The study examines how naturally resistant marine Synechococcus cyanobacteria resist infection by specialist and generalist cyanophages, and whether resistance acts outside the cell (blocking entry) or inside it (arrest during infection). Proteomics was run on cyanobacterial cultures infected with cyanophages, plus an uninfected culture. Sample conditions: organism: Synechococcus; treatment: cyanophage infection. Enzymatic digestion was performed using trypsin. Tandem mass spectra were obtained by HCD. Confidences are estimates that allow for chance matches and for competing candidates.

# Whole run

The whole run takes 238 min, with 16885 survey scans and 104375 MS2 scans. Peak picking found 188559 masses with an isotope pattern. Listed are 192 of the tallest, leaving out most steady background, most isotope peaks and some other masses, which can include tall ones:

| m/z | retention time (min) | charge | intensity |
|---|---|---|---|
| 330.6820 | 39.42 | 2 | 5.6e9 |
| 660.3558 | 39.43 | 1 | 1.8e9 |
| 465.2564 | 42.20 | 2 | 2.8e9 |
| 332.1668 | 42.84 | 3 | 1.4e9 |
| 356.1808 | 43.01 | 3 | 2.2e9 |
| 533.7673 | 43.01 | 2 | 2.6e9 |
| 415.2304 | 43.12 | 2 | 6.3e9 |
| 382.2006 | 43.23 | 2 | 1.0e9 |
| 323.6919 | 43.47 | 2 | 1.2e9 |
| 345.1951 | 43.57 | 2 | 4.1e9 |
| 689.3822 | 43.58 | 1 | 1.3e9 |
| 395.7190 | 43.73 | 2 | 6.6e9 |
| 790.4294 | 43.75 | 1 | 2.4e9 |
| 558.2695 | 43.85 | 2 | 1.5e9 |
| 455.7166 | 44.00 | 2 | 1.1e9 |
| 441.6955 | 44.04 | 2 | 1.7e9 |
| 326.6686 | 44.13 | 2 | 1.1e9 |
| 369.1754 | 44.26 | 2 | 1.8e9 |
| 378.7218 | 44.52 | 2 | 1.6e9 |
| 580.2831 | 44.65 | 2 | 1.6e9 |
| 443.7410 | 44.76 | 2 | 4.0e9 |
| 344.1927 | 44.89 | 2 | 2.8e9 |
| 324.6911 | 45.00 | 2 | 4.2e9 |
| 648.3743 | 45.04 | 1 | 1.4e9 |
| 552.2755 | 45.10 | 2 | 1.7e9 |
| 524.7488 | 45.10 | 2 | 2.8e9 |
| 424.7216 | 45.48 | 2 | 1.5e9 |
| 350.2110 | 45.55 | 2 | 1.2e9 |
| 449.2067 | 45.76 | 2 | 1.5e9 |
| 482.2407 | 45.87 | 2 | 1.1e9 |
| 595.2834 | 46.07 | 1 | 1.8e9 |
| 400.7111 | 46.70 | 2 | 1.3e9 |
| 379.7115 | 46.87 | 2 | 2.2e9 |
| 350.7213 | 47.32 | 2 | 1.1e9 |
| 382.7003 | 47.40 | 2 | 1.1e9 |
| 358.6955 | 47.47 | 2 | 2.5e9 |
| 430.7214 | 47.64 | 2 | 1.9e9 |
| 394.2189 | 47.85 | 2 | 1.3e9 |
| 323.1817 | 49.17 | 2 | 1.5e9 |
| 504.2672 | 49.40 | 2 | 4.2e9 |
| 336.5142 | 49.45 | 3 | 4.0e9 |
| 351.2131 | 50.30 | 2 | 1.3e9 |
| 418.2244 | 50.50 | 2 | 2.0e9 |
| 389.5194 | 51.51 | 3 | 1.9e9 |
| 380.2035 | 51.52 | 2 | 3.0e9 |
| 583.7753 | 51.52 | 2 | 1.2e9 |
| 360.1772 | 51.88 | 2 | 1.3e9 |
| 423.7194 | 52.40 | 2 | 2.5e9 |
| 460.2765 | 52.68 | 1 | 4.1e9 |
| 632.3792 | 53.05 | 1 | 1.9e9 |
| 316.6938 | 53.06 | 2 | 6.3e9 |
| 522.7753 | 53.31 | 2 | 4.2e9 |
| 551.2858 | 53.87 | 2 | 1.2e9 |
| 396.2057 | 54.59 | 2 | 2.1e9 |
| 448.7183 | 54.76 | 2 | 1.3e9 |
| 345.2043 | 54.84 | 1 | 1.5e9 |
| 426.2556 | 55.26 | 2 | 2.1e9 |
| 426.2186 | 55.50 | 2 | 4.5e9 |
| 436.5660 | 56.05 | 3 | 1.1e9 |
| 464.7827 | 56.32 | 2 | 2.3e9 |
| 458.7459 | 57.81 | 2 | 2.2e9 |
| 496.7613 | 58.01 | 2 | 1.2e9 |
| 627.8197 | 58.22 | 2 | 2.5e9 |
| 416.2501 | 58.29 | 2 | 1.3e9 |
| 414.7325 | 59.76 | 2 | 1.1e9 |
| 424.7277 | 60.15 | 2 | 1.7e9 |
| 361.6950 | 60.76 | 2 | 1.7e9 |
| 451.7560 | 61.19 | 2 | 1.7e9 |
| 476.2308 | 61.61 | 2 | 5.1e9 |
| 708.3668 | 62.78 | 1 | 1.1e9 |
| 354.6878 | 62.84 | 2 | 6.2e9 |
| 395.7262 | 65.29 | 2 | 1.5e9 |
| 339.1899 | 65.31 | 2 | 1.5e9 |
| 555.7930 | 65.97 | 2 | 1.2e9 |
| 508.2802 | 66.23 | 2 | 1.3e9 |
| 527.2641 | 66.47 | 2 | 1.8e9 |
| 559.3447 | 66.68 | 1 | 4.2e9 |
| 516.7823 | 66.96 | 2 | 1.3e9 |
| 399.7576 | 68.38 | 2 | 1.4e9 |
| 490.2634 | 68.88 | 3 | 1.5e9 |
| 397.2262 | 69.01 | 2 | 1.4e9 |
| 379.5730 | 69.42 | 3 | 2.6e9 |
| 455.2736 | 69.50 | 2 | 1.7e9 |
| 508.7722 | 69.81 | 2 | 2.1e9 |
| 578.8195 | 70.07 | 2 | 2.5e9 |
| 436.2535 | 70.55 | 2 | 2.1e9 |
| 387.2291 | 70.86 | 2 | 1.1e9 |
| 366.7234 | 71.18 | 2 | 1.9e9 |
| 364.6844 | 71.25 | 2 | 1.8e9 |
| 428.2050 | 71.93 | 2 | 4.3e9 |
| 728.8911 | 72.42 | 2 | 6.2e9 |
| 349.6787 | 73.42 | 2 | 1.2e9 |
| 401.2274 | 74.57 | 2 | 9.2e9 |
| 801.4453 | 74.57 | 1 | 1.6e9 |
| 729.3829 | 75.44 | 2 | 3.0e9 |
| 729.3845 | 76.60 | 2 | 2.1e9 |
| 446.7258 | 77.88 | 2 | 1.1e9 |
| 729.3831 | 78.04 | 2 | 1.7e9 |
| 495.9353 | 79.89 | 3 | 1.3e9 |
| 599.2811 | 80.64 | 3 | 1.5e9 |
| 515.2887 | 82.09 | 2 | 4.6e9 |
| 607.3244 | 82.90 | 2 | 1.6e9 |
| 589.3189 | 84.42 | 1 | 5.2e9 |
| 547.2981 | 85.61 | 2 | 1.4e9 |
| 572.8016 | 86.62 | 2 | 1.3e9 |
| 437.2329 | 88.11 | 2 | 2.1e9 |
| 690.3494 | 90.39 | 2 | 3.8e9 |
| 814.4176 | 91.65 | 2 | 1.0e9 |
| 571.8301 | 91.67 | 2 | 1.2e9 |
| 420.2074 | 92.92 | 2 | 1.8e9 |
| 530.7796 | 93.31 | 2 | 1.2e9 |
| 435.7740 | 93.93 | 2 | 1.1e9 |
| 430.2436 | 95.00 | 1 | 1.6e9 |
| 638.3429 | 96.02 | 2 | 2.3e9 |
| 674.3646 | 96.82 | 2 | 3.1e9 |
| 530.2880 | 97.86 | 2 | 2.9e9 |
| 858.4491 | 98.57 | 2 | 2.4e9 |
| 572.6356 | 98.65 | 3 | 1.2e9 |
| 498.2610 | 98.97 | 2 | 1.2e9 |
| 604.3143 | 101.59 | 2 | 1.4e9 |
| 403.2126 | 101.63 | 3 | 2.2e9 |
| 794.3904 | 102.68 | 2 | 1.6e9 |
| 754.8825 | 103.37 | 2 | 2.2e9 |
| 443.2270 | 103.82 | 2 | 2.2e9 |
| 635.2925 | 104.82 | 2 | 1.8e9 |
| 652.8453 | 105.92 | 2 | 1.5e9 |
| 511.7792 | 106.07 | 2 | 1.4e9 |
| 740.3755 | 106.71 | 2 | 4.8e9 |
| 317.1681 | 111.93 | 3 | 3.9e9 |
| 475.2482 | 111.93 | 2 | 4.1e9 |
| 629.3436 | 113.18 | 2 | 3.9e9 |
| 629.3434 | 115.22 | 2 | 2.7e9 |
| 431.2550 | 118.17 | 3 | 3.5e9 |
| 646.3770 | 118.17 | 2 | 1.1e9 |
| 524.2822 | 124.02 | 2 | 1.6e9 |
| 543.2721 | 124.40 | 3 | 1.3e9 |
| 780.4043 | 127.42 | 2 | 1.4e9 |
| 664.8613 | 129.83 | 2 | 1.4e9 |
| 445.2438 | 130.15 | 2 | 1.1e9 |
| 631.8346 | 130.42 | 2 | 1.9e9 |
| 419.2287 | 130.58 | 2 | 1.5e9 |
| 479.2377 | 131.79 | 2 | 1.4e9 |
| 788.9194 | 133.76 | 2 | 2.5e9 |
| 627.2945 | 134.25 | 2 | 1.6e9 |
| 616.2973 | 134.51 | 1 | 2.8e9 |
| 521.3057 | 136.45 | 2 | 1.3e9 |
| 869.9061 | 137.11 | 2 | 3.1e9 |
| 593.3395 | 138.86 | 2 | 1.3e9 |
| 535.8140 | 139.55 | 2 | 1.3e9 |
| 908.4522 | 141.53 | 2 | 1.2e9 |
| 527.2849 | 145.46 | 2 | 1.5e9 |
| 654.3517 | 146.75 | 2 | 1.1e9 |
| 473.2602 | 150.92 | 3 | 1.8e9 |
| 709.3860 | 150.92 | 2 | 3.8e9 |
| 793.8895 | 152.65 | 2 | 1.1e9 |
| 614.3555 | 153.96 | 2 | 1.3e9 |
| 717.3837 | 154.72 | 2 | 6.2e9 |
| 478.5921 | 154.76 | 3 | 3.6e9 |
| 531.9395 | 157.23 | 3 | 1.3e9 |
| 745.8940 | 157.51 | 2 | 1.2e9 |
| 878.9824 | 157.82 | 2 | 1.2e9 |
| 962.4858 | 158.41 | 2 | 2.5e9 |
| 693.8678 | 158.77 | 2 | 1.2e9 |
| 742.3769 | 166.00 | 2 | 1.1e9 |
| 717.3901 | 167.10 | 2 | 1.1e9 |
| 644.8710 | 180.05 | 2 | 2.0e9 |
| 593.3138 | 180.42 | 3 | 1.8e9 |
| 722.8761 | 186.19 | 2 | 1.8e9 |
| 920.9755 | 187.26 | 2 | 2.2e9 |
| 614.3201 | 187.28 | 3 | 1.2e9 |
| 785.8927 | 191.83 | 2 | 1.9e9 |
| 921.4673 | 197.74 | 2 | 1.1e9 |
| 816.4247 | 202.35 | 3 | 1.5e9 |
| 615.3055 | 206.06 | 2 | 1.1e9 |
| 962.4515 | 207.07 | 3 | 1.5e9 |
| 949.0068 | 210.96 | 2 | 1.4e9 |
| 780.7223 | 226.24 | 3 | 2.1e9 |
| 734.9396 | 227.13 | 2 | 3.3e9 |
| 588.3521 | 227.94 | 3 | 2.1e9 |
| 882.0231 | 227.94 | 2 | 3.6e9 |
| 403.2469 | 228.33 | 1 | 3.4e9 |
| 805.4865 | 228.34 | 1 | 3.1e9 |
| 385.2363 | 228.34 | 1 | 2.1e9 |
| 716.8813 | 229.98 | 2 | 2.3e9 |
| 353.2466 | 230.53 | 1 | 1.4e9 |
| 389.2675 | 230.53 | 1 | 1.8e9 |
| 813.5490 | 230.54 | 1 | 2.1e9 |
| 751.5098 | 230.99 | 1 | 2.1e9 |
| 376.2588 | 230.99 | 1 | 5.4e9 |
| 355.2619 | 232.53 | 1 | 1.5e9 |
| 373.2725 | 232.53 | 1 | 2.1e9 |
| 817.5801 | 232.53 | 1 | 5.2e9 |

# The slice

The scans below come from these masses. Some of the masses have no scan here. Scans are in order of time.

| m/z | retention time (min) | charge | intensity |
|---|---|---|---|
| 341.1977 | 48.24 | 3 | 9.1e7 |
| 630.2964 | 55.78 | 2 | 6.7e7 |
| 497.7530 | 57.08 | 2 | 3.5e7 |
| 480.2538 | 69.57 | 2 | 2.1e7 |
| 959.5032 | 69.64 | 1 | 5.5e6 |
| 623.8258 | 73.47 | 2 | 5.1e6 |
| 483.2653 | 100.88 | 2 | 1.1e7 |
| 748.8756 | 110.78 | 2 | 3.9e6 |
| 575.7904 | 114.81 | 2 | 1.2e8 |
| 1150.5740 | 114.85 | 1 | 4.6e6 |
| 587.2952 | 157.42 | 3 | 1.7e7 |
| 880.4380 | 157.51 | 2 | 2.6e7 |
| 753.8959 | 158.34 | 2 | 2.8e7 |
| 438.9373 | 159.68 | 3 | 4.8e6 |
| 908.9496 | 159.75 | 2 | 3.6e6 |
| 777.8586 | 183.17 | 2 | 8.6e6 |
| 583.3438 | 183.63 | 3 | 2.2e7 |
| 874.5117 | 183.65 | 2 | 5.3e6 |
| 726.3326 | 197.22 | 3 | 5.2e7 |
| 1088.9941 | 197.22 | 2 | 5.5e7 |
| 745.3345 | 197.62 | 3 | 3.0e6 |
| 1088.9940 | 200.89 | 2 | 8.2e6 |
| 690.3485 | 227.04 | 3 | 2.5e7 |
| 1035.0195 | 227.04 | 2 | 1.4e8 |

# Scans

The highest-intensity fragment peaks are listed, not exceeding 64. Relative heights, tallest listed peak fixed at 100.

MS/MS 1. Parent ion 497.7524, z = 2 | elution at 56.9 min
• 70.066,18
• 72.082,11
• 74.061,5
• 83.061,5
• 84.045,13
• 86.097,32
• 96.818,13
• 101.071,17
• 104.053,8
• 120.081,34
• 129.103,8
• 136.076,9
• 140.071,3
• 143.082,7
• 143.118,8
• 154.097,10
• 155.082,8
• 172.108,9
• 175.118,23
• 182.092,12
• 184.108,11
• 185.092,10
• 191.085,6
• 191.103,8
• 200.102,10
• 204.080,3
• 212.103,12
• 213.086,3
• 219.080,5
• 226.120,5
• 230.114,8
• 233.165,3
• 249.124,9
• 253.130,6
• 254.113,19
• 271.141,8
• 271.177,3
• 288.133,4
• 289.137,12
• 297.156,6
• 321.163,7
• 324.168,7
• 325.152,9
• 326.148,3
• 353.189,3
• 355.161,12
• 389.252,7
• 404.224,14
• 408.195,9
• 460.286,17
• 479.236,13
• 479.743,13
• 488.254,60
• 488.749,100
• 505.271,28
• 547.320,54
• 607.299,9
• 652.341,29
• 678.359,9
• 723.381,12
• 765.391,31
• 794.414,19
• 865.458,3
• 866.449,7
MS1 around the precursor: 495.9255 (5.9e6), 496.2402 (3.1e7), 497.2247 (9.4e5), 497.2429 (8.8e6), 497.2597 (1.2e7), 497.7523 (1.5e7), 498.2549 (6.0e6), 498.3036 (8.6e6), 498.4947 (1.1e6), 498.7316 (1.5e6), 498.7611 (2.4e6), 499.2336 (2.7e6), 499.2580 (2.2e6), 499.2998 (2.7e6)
Top hit: QTSMSATIR [secure]
Peak assignments:
74.061: imm. T
84.045: imm. Q-NH3
86.097: imm. L/I
101.071: a1
104.053: imm. M
175.118: y1
212.103: b2-H2O
213.086: b2-NH3
230.114: b2
271.177: y2-NH3
389.252: y3
460.286: y4
488.749: precursor-H2O++
547.320: y5
678.359: y6
765.391: y7
866.449: y8

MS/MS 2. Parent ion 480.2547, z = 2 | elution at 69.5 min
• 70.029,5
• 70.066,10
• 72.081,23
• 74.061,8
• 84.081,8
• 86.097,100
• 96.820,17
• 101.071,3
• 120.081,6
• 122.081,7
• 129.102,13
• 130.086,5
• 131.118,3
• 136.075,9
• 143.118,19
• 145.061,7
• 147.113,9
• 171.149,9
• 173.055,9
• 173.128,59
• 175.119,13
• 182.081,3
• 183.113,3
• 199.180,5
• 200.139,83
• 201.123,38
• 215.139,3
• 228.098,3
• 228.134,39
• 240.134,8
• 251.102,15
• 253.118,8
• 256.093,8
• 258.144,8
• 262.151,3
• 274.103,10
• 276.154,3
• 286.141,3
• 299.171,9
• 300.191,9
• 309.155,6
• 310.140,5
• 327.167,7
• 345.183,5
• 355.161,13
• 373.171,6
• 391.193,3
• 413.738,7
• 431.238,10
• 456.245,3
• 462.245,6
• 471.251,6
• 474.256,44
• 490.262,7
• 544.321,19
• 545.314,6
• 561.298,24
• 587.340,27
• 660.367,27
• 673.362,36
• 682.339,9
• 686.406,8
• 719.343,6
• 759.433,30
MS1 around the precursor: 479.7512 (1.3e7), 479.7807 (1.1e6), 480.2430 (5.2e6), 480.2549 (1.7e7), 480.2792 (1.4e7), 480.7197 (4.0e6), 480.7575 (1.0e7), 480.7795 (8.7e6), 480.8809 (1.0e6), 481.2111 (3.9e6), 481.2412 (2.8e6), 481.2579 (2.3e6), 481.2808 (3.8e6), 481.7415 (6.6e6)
Top hit: N(+0.98)GTVIPTEK [secure]
Peak assignments:
70.066: imm. P
72.081: imm. V
74.061: imm. T
84.081: imm. K-NH3
86.097: imm. L/I
129.102: y1-H2O
130.086: y1-NH3
145.061: a2
147.113: y1
173.055: b2
256.093: b3-H2O
258.144: y2-H2O
274.103: b3
276.154: y2
355.161: b4-H2O
373.171: b4
413.738: y8-H2O++
456.245: y4-H2O
471.251: precursor-H2O++
474.256: y4
587.340: y5
686.406: y6

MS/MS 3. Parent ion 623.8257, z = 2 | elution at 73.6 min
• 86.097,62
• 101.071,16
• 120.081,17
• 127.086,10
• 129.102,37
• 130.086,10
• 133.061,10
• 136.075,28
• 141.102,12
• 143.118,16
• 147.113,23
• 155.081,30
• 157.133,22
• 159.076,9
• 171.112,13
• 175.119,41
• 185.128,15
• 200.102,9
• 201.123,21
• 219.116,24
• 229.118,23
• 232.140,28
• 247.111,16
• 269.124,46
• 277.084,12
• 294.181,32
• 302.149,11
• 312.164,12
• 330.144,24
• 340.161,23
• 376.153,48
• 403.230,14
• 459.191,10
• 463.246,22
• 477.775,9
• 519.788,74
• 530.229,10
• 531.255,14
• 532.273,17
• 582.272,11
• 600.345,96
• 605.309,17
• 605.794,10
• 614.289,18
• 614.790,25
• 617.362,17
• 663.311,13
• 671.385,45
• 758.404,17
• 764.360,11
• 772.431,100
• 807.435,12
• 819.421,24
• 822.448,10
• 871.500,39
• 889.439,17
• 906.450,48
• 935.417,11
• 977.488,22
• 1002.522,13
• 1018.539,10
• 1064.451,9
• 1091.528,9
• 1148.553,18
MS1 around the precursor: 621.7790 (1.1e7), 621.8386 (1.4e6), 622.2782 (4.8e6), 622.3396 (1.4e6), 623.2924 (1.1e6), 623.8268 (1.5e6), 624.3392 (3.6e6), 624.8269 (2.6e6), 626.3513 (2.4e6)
Top hit: VEM(+15.99)VTAPAASVR [secure]
Peak assignments:
175.119: y1
201.123: a2
229.118: b2
376.153: b3
600.345: y6
671.385: y7
772.431: y8
871.500: y9
1018.539: y10

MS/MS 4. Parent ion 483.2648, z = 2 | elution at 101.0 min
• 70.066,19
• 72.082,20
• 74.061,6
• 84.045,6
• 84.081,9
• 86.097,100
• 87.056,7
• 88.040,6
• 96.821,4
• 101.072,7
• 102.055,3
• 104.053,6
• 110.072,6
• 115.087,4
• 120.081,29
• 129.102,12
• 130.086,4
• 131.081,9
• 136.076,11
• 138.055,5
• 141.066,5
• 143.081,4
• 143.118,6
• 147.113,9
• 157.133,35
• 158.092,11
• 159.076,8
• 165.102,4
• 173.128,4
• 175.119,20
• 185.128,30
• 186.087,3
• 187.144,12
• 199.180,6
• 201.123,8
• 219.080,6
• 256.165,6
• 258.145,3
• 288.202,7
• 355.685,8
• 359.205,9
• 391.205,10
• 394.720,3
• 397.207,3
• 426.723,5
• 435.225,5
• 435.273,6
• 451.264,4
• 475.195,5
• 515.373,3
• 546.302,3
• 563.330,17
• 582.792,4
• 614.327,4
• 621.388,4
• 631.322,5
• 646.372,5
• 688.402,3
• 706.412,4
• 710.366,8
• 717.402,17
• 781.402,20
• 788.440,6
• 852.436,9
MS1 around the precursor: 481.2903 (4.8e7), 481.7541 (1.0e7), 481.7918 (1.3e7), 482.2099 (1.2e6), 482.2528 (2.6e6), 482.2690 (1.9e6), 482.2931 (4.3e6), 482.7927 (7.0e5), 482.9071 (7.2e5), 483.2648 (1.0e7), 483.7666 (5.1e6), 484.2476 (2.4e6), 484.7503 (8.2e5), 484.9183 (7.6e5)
Top hit: LAAM(+15.99)QFIR [secure]
Peak assignments:
84.045: imm. Q-NH3
86.097: imm. L/I
101.072: imm. Q
104.053: imm. M
115.087: int AA-CO
120.081: imm. F
143.081: int AA
157.133: a2
158.092: y1-NH3
175.119: y1
185.128: b2
219.080: int AM(+15.99)
256.165: b3
288.202: y2
355.685: y5++
359.205: y6-CH4SO++
391.205: y6++
426.723: y7++
435.273: y3
451.264: precursor-CH4SO++
546.302: y4-NH3
563.330: y4
614.327: b6-CH4SO
710.366: y5
717.402: y6-CH4SO
781.402: y6
788.440: y7-CH4SO
852.436: y7

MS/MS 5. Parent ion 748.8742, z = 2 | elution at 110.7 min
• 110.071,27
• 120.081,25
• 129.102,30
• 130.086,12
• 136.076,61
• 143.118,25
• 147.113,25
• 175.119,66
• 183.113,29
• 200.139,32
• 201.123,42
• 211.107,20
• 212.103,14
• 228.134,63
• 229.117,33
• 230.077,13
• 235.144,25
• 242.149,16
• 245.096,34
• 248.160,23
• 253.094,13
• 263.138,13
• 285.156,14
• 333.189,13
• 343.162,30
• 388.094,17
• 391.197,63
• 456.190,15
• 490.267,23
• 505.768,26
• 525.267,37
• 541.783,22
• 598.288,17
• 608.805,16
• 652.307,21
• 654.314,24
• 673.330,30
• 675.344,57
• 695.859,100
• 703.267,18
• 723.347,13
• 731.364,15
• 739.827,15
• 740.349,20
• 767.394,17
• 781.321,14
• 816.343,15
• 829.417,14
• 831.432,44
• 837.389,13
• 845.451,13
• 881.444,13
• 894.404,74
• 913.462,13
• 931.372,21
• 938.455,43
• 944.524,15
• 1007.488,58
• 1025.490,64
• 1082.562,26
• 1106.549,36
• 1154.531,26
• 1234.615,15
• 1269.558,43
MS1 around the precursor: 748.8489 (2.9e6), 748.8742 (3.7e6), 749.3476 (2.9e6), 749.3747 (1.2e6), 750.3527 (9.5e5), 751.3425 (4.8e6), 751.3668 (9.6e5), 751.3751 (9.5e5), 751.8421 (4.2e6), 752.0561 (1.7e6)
Top hit: YVQVLGNAGYAGER [secure]
Peak assignments:
136.076: imm. Y
175.119: y1
235.144: a2
263.138: b2
285.156: int LGN
391.197: b3
490.267: b4
608.805: y12-H2O++
652.307: y6
723.347: y7
837.389: y8
845.451: b8
894.404: y9
1007.488: y10
1106.549: y11
1234.615: y12

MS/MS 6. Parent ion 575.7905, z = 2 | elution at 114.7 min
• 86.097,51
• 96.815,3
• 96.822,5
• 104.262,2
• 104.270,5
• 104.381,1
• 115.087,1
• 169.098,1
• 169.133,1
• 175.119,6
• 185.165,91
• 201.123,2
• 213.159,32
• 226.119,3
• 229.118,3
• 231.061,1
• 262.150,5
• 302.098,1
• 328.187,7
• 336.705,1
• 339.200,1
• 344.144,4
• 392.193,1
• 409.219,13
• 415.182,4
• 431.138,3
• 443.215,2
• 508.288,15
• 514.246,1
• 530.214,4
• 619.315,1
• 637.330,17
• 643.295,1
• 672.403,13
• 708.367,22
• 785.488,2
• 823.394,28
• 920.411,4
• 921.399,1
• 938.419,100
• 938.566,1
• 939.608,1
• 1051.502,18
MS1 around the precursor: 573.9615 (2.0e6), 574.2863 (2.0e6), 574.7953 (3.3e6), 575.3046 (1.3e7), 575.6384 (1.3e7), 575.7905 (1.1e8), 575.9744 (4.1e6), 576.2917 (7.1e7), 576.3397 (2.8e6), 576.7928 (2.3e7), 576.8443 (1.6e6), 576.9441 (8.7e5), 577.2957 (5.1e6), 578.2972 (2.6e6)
Top hit: VLDDAEVFSR [secure]
Peak assignments:
86.097: imm. L/I
175.119: y1
185.165: a2
201.123: int LD-CO
213.159: b2
229.118: int LD
231.061: int DD
262.150: y2
302.098: int DDA
328.187: b3
344.144: int LDD
392.193: y3-NH3
409.219: y3
415.182: int LDDA
431.138: int DDAE
443.215: b4
508.288: y4
514.246: b5
619.315: y5-H2O
637.330: y5
643.295: b6
708.367: y6
823.394: y7
920.411: y8-H2O
921.399: y8-NH3
938.419: y8
1051.502: y9

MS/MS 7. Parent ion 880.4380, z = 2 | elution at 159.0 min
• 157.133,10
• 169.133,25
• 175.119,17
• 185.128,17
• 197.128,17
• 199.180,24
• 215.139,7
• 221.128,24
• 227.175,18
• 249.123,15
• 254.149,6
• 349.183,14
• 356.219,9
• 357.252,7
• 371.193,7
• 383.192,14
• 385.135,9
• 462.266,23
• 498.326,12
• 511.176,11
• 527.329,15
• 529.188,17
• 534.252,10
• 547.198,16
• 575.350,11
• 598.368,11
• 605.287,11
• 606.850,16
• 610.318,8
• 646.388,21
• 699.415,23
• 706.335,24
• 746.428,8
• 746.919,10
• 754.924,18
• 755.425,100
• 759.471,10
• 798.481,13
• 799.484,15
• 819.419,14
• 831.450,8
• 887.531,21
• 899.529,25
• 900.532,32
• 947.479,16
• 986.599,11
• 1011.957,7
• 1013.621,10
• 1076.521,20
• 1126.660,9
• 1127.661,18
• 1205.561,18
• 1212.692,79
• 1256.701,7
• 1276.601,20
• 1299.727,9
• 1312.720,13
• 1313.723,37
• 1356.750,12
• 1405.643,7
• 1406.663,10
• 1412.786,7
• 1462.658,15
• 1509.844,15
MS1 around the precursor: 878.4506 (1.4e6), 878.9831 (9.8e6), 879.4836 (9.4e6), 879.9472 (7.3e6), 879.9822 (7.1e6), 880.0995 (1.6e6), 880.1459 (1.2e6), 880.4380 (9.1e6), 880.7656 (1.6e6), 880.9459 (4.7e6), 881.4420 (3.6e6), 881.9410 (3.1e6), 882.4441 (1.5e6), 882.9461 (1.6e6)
Top hit: ALLGEAEEQITATEER [secure]
Peak assignments:
157.133: a2
175.119: y1
185.128: b2
534.252: y4
605.287: y5
706.335: y6
819.419: y7
947.479: y8
1076.521: y9
1205.561: y10
1276.601: y11
1405.643: y12
1462.658: y13

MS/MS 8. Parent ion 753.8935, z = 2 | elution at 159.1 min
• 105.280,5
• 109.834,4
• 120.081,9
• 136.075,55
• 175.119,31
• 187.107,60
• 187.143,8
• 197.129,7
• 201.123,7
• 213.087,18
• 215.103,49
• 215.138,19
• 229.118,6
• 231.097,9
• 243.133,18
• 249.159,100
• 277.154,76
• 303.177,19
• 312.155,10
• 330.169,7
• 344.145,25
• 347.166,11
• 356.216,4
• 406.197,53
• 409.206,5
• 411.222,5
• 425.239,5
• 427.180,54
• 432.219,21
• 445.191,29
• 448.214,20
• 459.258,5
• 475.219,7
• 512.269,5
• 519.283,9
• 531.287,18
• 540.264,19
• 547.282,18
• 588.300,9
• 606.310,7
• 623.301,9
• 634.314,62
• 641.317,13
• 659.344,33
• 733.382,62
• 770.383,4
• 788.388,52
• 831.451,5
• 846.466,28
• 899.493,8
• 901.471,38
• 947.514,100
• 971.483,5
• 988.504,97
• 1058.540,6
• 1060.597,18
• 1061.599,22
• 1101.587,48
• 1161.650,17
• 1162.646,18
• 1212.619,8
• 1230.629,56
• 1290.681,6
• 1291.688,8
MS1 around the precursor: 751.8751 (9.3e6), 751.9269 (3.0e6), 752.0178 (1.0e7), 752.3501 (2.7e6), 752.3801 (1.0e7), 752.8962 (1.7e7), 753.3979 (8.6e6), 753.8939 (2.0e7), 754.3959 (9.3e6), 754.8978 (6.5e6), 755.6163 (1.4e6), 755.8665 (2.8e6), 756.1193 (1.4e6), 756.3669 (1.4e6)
Top hit: YLELSLEQVEQR [secure]
Peak assignments:
136.075: imm. Y
175.119: y1
201.123: int LS
215.138: int LE-CO
229.118: int VE
243.133: int LE
249.159: a2
277.154: b2
303.177: y2
356.216: int LEL
406.197: b3
432.219: y3
519.283: b4
531.287: y4
588.300: b5-H2O
606.310: b5
659.344: y5
770.383: y6-H2O
788.388: y6
901.471: y7
971.483: y8-NH3
988.504: y8
1058.540: b9-NH3
1101.587: y9
1212.619: y10-H2O
1230.629: y10
Probable second peptide in the scan: DVETITLVSVTGDR, 2+, precursor 752.89. Ions: b2 215.103, b3 344.145, y3 347.166, b4 445.191, y4 448.214, y5 547.282, y6 634.314, y7 733.382, y8 846.466, y9 947.514, y10 1060.597, y11 1161.650, y12 1290.681

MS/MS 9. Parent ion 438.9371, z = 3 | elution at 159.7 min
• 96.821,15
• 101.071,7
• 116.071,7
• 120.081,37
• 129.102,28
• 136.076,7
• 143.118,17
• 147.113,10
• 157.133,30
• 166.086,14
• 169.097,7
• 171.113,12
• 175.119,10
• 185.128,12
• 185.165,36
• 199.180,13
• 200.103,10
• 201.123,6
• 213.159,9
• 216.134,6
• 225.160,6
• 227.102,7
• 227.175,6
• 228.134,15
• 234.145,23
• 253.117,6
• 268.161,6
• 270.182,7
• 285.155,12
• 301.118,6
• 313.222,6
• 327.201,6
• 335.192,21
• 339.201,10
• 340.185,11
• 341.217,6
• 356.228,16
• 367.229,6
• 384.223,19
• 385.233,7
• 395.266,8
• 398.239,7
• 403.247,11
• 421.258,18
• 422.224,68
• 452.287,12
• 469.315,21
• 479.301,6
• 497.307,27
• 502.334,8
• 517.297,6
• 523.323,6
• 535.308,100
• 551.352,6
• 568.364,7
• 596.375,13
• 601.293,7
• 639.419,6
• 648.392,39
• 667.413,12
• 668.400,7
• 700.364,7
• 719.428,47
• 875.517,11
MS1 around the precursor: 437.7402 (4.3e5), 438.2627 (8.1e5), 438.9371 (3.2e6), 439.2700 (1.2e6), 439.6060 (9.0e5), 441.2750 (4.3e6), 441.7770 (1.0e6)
Top hit: VLGGLGVAIISTSK [secure]
Peak assignments:
129.102: y1-H2O
143.118: int LG-CO
147.113: y1
157.133: int AI-CO
171.113: int LG
185.128: int AI
185.165: a2
199.180: int II-CO
201.123: int IS
213.159: b2
216.134: y2-H2O
227.175: int II
228.134: int LGG
234.145: y2
268.161: y5++
270.182: b3
285.155: int GGLG
327.201: b4
335.192: y3
341.217: int LGGL
422.224: y4
469.315: a6
479.301: b6-H2O
497.307: b6
517.297: y5-H2O
535.308: y5
596.375: b7
639.419: a8
648.392: y6
667.413: b8
719.428: y7
875.517: y9

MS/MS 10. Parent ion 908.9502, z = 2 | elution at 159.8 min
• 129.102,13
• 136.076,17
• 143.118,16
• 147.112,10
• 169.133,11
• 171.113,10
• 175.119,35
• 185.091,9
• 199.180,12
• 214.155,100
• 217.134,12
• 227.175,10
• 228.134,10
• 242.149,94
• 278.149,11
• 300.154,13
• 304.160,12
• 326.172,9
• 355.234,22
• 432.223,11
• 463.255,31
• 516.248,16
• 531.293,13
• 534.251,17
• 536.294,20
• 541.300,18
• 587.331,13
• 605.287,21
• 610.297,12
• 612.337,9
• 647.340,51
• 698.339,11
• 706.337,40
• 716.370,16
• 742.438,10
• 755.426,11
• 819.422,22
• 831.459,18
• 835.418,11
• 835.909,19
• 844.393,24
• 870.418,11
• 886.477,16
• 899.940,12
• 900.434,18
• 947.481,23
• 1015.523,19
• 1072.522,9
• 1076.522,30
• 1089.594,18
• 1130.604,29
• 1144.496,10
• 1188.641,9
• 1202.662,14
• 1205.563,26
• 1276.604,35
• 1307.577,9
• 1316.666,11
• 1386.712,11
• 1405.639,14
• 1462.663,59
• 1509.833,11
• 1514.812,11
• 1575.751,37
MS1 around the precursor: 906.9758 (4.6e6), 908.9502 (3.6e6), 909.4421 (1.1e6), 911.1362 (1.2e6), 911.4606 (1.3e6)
Relative to scan 7, the neutral mass is about 57.02 Da heavier. Shared peaks include scan 7's y6, y7, y8, y9, y10, y11, y12 and y13. Shifted by that mass: that scan's b2 to 242.149.
Top hit: (+57.02)-ALLGEAEEQITATEER [favoured]
Peak assignments:
143.118: int LG-CO
171.113: int LG
175.119: y1
199.180: int LL-CO
214.155: a2
227.175: int LL
242.149: b2
300.154: int LGE
304.160: y2
355.234: b3
534.251: y4
541.300: b5
605.287: y5
612.337: b6
706.337: y6
819.422: y7
835.909: y15-H2O++
870.418: b8
899.940: precursor-H2O++
900.434: precursor-NH3++
947.481: y8
1076.522: y9
1205.563: y10
1276.604: y11
1405.639: y12
1462.663: y13
1575.751: y14

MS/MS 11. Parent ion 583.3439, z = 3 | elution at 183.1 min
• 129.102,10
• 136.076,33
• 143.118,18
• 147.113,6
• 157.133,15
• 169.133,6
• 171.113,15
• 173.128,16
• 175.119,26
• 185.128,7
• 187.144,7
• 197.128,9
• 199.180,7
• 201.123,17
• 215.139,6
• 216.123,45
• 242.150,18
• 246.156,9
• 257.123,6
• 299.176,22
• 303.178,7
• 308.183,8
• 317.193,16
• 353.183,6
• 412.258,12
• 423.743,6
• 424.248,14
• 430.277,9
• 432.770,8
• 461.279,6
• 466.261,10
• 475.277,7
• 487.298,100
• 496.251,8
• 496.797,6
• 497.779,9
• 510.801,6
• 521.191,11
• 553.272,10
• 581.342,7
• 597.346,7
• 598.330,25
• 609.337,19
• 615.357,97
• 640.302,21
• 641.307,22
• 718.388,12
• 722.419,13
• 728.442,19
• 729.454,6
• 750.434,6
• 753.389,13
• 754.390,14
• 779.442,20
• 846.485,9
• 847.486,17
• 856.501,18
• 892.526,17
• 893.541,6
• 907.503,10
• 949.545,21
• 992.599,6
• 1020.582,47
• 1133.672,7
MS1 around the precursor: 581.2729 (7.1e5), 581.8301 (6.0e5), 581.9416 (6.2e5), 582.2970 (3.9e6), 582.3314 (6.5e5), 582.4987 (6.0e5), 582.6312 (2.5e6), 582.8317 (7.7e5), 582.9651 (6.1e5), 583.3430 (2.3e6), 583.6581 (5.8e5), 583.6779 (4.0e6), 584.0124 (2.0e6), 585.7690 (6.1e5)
Top hit: TSLGHIIGIGAIQGLAAR [secure]
Peak assignments:
143.118: int LG-CO
157.133: int AI-CO
171.113: int LG
173.128: int SL-CO
175.119: y1
185.128: int AI
201.123: int SL
242.150: int IQ
246.156: y2
308.183: y6++
317.193: y3
412.258: int IQGL
430.277: y4
475.277: b10++
487.298: y5
496.251: b5
581.342: a6
598.330: y6-NH3
609.337: b6
615.357: y6
722.419: b7
728.442: y7
779.442: b8
856.501: y9
892.526: b9
949.545: b10
1020.582: b11
1133.672: b12

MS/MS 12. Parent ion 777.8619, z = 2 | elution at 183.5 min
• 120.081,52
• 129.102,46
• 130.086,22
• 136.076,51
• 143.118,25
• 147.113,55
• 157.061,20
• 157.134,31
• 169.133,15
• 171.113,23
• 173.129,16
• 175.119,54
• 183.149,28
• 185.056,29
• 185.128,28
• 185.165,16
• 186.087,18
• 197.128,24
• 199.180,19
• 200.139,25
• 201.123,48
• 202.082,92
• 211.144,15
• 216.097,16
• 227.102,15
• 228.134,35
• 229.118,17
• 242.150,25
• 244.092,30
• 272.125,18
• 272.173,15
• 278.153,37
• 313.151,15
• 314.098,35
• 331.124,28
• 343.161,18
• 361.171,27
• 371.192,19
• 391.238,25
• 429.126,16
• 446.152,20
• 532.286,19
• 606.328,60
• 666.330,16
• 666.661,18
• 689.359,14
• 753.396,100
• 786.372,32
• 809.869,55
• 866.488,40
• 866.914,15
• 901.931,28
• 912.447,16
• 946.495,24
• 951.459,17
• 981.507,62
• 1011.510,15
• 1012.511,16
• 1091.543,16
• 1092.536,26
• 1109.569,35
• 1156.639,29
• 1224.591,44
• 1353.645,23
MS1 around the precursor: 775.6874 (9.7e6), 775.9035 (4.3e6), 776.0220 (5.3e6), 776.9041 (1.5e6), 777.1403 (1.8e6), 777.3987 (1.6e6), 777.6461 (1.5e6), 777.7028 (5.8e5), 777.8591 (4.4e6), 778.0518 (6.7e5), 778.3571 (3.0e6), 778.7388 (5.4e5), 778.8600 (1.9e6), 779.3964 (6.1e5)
Top hit: SNEDQDIFSQLMK [secure]
Peak assignments:
120.081: imm. F
129.102: y1-H2O
130.086: y1-NH3
147.113: y1
185.056: b2-NH3
201.123: int DI-CO
202.082: b2
216.097: int SQ
229.118: int DI
242.150: int QL
244.092: int NE
278.153: y2
314.098: b3-NH3
331.124: b3
391.238: y3
429.126: b4-NH3
446.152: b4
606.328: y5
753.396: y6
866.488: y7
981.507: y8
1092.536: y9-NH3
1109.569: y9
1224.591: y10
1353.645: y11
Probable second peptide in the scan: GDVVFDQEGQVPLGSINEAISR, 3+, precursor 777.39. Ions: y1 175.119, b3 272.125, b4 371.192, y6 689.359, y9 946.495, y11 1156.639

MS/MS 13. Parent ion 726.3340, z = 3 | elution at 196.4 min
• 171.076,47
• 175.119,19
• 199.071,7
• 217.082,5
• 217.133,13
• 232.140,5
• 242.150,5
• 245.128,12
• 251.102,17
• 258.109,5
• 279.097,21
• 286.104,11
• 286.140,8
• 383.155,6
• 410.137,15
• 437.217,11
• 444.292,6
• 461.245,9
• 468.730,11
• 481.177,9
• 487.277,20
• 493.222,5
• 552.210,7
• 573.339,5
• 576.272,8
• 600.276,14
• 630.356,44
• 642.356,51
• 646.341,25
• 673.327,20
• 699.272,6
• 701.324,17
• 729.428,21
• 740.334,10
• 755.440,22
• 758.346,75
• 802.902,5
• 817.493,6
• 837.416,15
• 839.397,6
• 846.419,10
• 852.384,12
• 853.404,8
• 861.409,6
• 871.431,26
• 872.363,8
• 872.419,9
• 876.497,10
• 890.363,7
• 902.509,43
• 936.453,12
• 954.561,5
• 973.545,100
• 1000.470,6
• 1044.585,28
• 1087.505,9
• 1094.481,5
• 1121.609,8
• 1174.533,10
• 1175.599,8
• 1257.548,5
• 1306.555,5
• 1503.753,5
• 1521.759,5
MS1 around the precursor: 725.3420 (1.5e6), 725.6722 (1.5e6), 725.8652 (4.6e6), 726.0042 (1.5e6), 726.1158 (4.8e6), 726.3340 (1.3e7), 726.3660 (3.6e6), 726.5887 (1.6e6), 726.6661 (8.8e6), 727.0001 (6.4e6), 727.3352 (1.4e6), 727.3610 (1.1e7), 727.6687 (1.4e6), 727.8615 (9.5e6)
Top hit: AGISAGDC(+57.02)ASLSSEIGTYFDR [secure]
Peak assignments:
175.119: y1
242.150: b3
437.217: y3
600.276: y4
701.324: y5
740.334: y6-H2O
758.346: y6
871.431: y7
872.363: b10-H2O
890.363: b10
1000.470: y8
1087.505: y9
1174.533: y10
1306.555: b14

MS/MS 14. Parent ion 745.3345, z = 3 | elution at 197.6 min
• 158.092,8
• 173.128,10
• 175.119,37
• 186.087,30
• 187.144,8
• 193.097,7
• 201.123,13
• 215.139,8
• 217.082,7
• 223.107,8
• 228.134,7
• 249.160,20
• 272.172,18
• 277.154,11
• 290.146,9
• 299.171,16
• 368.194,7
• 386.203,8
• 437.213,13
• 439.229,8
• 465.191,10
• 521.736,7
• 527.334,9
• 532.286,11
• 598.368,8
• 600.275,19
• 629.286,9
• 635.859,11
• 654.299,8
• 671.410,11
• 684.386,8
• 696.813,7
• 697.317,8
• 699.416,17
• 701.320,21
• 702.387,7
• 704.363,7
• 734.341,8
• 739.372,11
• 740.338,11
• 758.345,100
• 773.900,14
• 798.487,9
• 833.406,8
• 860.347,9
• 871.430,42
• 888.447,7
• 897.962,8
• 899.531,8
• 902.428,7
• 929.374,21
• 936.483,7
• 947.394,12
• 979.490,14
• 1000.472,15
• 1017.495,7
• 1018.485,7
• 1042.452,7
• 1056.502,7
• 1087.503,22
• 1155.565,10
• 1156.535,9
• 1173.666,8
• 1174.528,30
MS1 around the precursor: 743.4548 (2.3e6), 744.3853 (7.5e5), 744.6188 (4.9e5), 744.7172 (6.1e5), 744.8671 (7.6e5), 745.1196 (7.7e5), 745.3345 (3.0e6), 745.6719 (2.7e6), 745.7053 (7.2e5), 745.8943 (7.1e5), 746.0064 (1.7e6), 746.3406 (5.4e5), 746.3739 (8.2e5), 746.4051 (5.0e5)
Top hit: (+57.02)-AGISAGDC(+57.02)ASLSSEIGTYFDR [outside chance]
Peak assignments:
158.092: a2
173.128: int IS-CO
175.119: y1
186.087: b2
201.123: int IS
217.082: int SE
290.146: y2
299.171: b3
368.194: b4-H2O
386.203: b4
437.213: y3
439.229: b5-H2O
600.275: y4
629.286: b7
701.320: y5
740.338: y6-H2O
758.345: y6
860.347: b9
871.430: y7
929.374: b10-H2O
947.394: b10
1000.472: y8
1042.452: b11-H2O
1087.503: y9
1156.535: y10-H2O
1174.528: y10

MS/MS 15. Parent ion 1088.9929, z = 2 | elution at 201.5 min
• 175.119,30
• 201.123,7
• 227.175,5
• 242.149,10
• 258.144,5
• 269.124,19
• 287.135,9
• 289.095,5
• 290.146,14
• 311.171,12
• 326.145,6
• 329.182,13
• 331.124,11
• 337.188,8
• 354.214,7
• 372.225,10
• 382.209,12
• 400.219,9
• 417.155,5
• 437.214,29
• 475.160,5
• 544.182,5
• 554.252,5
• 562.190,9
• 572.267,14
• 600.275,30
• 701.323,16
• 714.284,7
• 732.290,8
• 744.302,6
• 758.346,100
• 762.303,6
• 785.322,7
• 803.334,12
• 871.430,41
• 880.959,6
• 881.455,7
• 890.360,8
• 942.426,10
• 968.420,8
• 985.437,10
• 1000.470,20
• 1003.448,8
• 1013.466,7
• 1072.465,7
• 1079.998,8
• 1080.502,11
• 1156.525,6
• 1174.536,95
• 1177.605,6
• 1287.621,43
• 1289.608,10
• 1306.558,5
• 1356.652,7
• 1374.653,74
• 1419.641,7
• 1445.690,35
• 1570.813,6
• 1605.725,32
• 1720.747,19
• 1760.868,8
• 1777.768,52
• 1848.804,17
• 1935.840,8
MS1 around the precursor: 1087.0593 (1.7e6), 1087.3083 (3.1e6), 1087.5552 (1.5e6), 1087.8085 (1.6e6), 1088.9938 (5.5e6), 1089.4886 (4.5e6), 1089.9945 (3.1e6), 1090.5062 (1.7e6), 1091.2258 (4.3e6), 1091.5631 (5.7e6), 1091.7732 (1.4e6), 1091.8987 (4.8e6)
The same neutral mass as scan 13, in a different charge state, but 5 min later. The peaks in common include scan 13's y1, y3, y4, y5, y6, y7, y8 and y10.
Top hit: AGISAGDC(+57.02)ASLSSEIGTYFDR [secure]
Peak assignments:
175.119: y1
201.123: int IS
242.149: b3
258.144: int GIS
290.146: y2
311.171: b4-H2O
329.182: b4
331.124: int SAGD
372.225: a5
382.209: b5-H2O
400.219: b5
437.214: y3
554.252: b7-H2O
572.267: b7
600.275: y4
701.323: y5
714.284: b8-H2O
732.290: b8
758.346: y6
785.322: b9-H2O
803.334: b9
871.430: y7
890.360: b10
968.420: y18++
985.437: b11-H2O
1000.470: y8
1003.448: b11
1072.465: b12-H2O
1079.998: precursor-H2O++
1080.502: precursor-H2O++ 13C
1156.525: y10-H2O
1174.536: y10
1287.621: y11
1306.558: b14
1356.652: y12-H2O
1374.653: y12
1419.641: b15
1445.690: y13
1605.725: y14
1720.747: y15
1777.768: y16
1848.804: y17
1935.840: y18

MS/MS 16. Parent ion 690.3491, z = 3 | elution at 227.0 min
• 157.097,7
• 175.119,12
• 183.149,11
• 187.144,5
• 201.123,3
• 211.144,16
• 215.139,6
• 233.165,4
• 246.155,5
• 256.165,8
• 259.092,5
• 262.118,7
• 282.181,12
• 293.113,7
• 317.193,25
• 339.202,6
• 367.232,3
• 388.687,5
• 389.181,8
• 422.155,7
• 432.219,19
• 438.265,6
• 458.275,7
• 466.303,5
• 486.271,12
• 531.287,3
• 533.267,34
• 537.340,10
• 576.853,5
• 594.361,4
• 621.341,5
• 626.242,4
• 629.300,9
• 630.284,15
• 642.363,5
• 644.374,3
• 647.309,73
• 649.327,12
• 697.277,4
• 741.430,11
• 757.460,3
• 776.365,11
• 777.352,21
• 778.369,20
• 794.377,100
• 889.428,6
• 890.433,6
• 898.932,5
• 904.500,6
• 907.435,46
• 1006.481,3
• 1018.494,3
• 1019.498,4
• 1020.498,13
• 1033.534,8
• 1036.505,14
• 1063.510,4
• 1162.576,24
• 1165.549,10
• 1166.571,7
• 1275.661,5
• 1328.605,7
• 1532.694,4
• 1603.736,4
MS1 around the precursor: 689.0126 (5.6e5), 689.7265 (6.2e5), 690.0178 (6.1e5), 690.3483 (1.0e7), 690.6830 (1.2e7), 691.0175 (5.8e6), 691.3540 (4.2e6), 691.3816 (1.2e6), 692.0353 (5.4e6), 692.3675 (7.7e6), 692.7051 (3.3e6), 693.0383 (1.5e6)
Top hit: VGVPLAGFYEEIFNTDAAR [secure]
Peak assignments:
157.097: b2
175.119: y1
183.149: int PL-CO
211.144: int PL
246.155: y2
256.165: b3
259.092: int EE
262.118: int FN
282.181: int PLA
293.113: int YE
317.193: y3
339.202: int PLAG
367.232: int GVPL
388.687: y7-H2O++
389.181: y7-NH3++
422.155: int YEE
432.219: y4
466.303: b5
486.271: int PLAGF
533.267: y5
537.340: b6
594.361: b7
629.300: y6-H2O
630.284: y6-NH3
647.309: y6
741.430: b8
776.365: y7-H2O
777.352: y7-NH3
794.377: y7
890.433: y8-NH3
898.932: y16-NH3++
904.500: b9
907.435: y16++
1018.494: y9-H2O
1019.498: y9-H2O 13C
1033.534: b10
1036.505: y9
1162.576: b11
1165.549: y10
1275.661: b12
1328.605: y11
1532.694: y13
1603.736: y14

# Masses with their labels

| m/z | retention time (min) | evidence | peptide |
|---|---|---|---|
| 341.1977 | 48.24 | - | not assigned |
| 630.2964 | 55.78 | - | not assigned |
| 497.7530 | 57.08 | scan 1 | QTSMSATIR |
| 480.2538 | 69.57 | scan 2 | N(+0.98)GTVIPTEK |
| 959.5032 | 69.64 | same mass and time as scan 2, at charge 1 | N(+0.98)GTVIPTEK |
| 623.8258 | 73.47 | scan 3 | VEM(+15.99)VTAPAASVR |
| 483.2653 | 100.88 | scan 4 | LAAM(+15.99)QFIR |
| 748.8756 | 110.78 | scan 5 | YVQVLGNAGYAGER |
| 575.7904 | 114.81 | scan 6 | VLDDAEVFSR |
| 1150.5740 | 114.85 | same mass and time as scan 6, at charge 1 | VLDDAEVFSR |
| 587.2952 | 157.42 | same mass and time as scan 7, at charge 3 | ALLGEAEEQITATEER |
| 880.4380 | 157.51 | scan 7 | ALLGEAEEQITATEER |
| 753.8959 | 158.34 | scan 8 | YLELSLEQVEQR |
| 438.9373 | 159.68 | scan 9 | VLGGLGVAIISTSK |
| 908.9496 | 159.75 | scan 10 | (+57.02)-ALLGEAEEQITATEER (uncertain) |
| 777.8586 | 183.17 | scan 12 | SNEDQDIFSQLMK |
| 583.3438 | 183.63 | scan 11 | TSLGHIIGIGAIQGLAAR |
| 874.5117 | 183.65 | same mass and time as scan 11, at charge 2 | TSLGHIIGIGAIQGLAAR |
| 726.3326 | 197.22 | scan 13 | AGISAGDC(+57.02)ASLSSEIGTYFDR |
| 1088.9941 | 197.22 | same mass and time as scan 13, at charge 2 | AGISAGDC(+57.02)ASLSSEIGTYFDR |
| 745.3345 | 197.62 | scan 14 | (+57.02)-AGISAGDC(+57.02)ASLSSEIGTYFDR (only a guess) |
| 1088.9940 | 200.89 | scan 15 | AGISAGDC(+57.02)ASLSSEIGTYFDR |
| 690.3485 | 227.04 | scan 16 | VGVPLAGFYEEIFNTDAAR |
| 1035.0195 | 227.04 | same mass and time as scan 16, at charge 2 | VGVPLAGFYEEIFNTDAAR |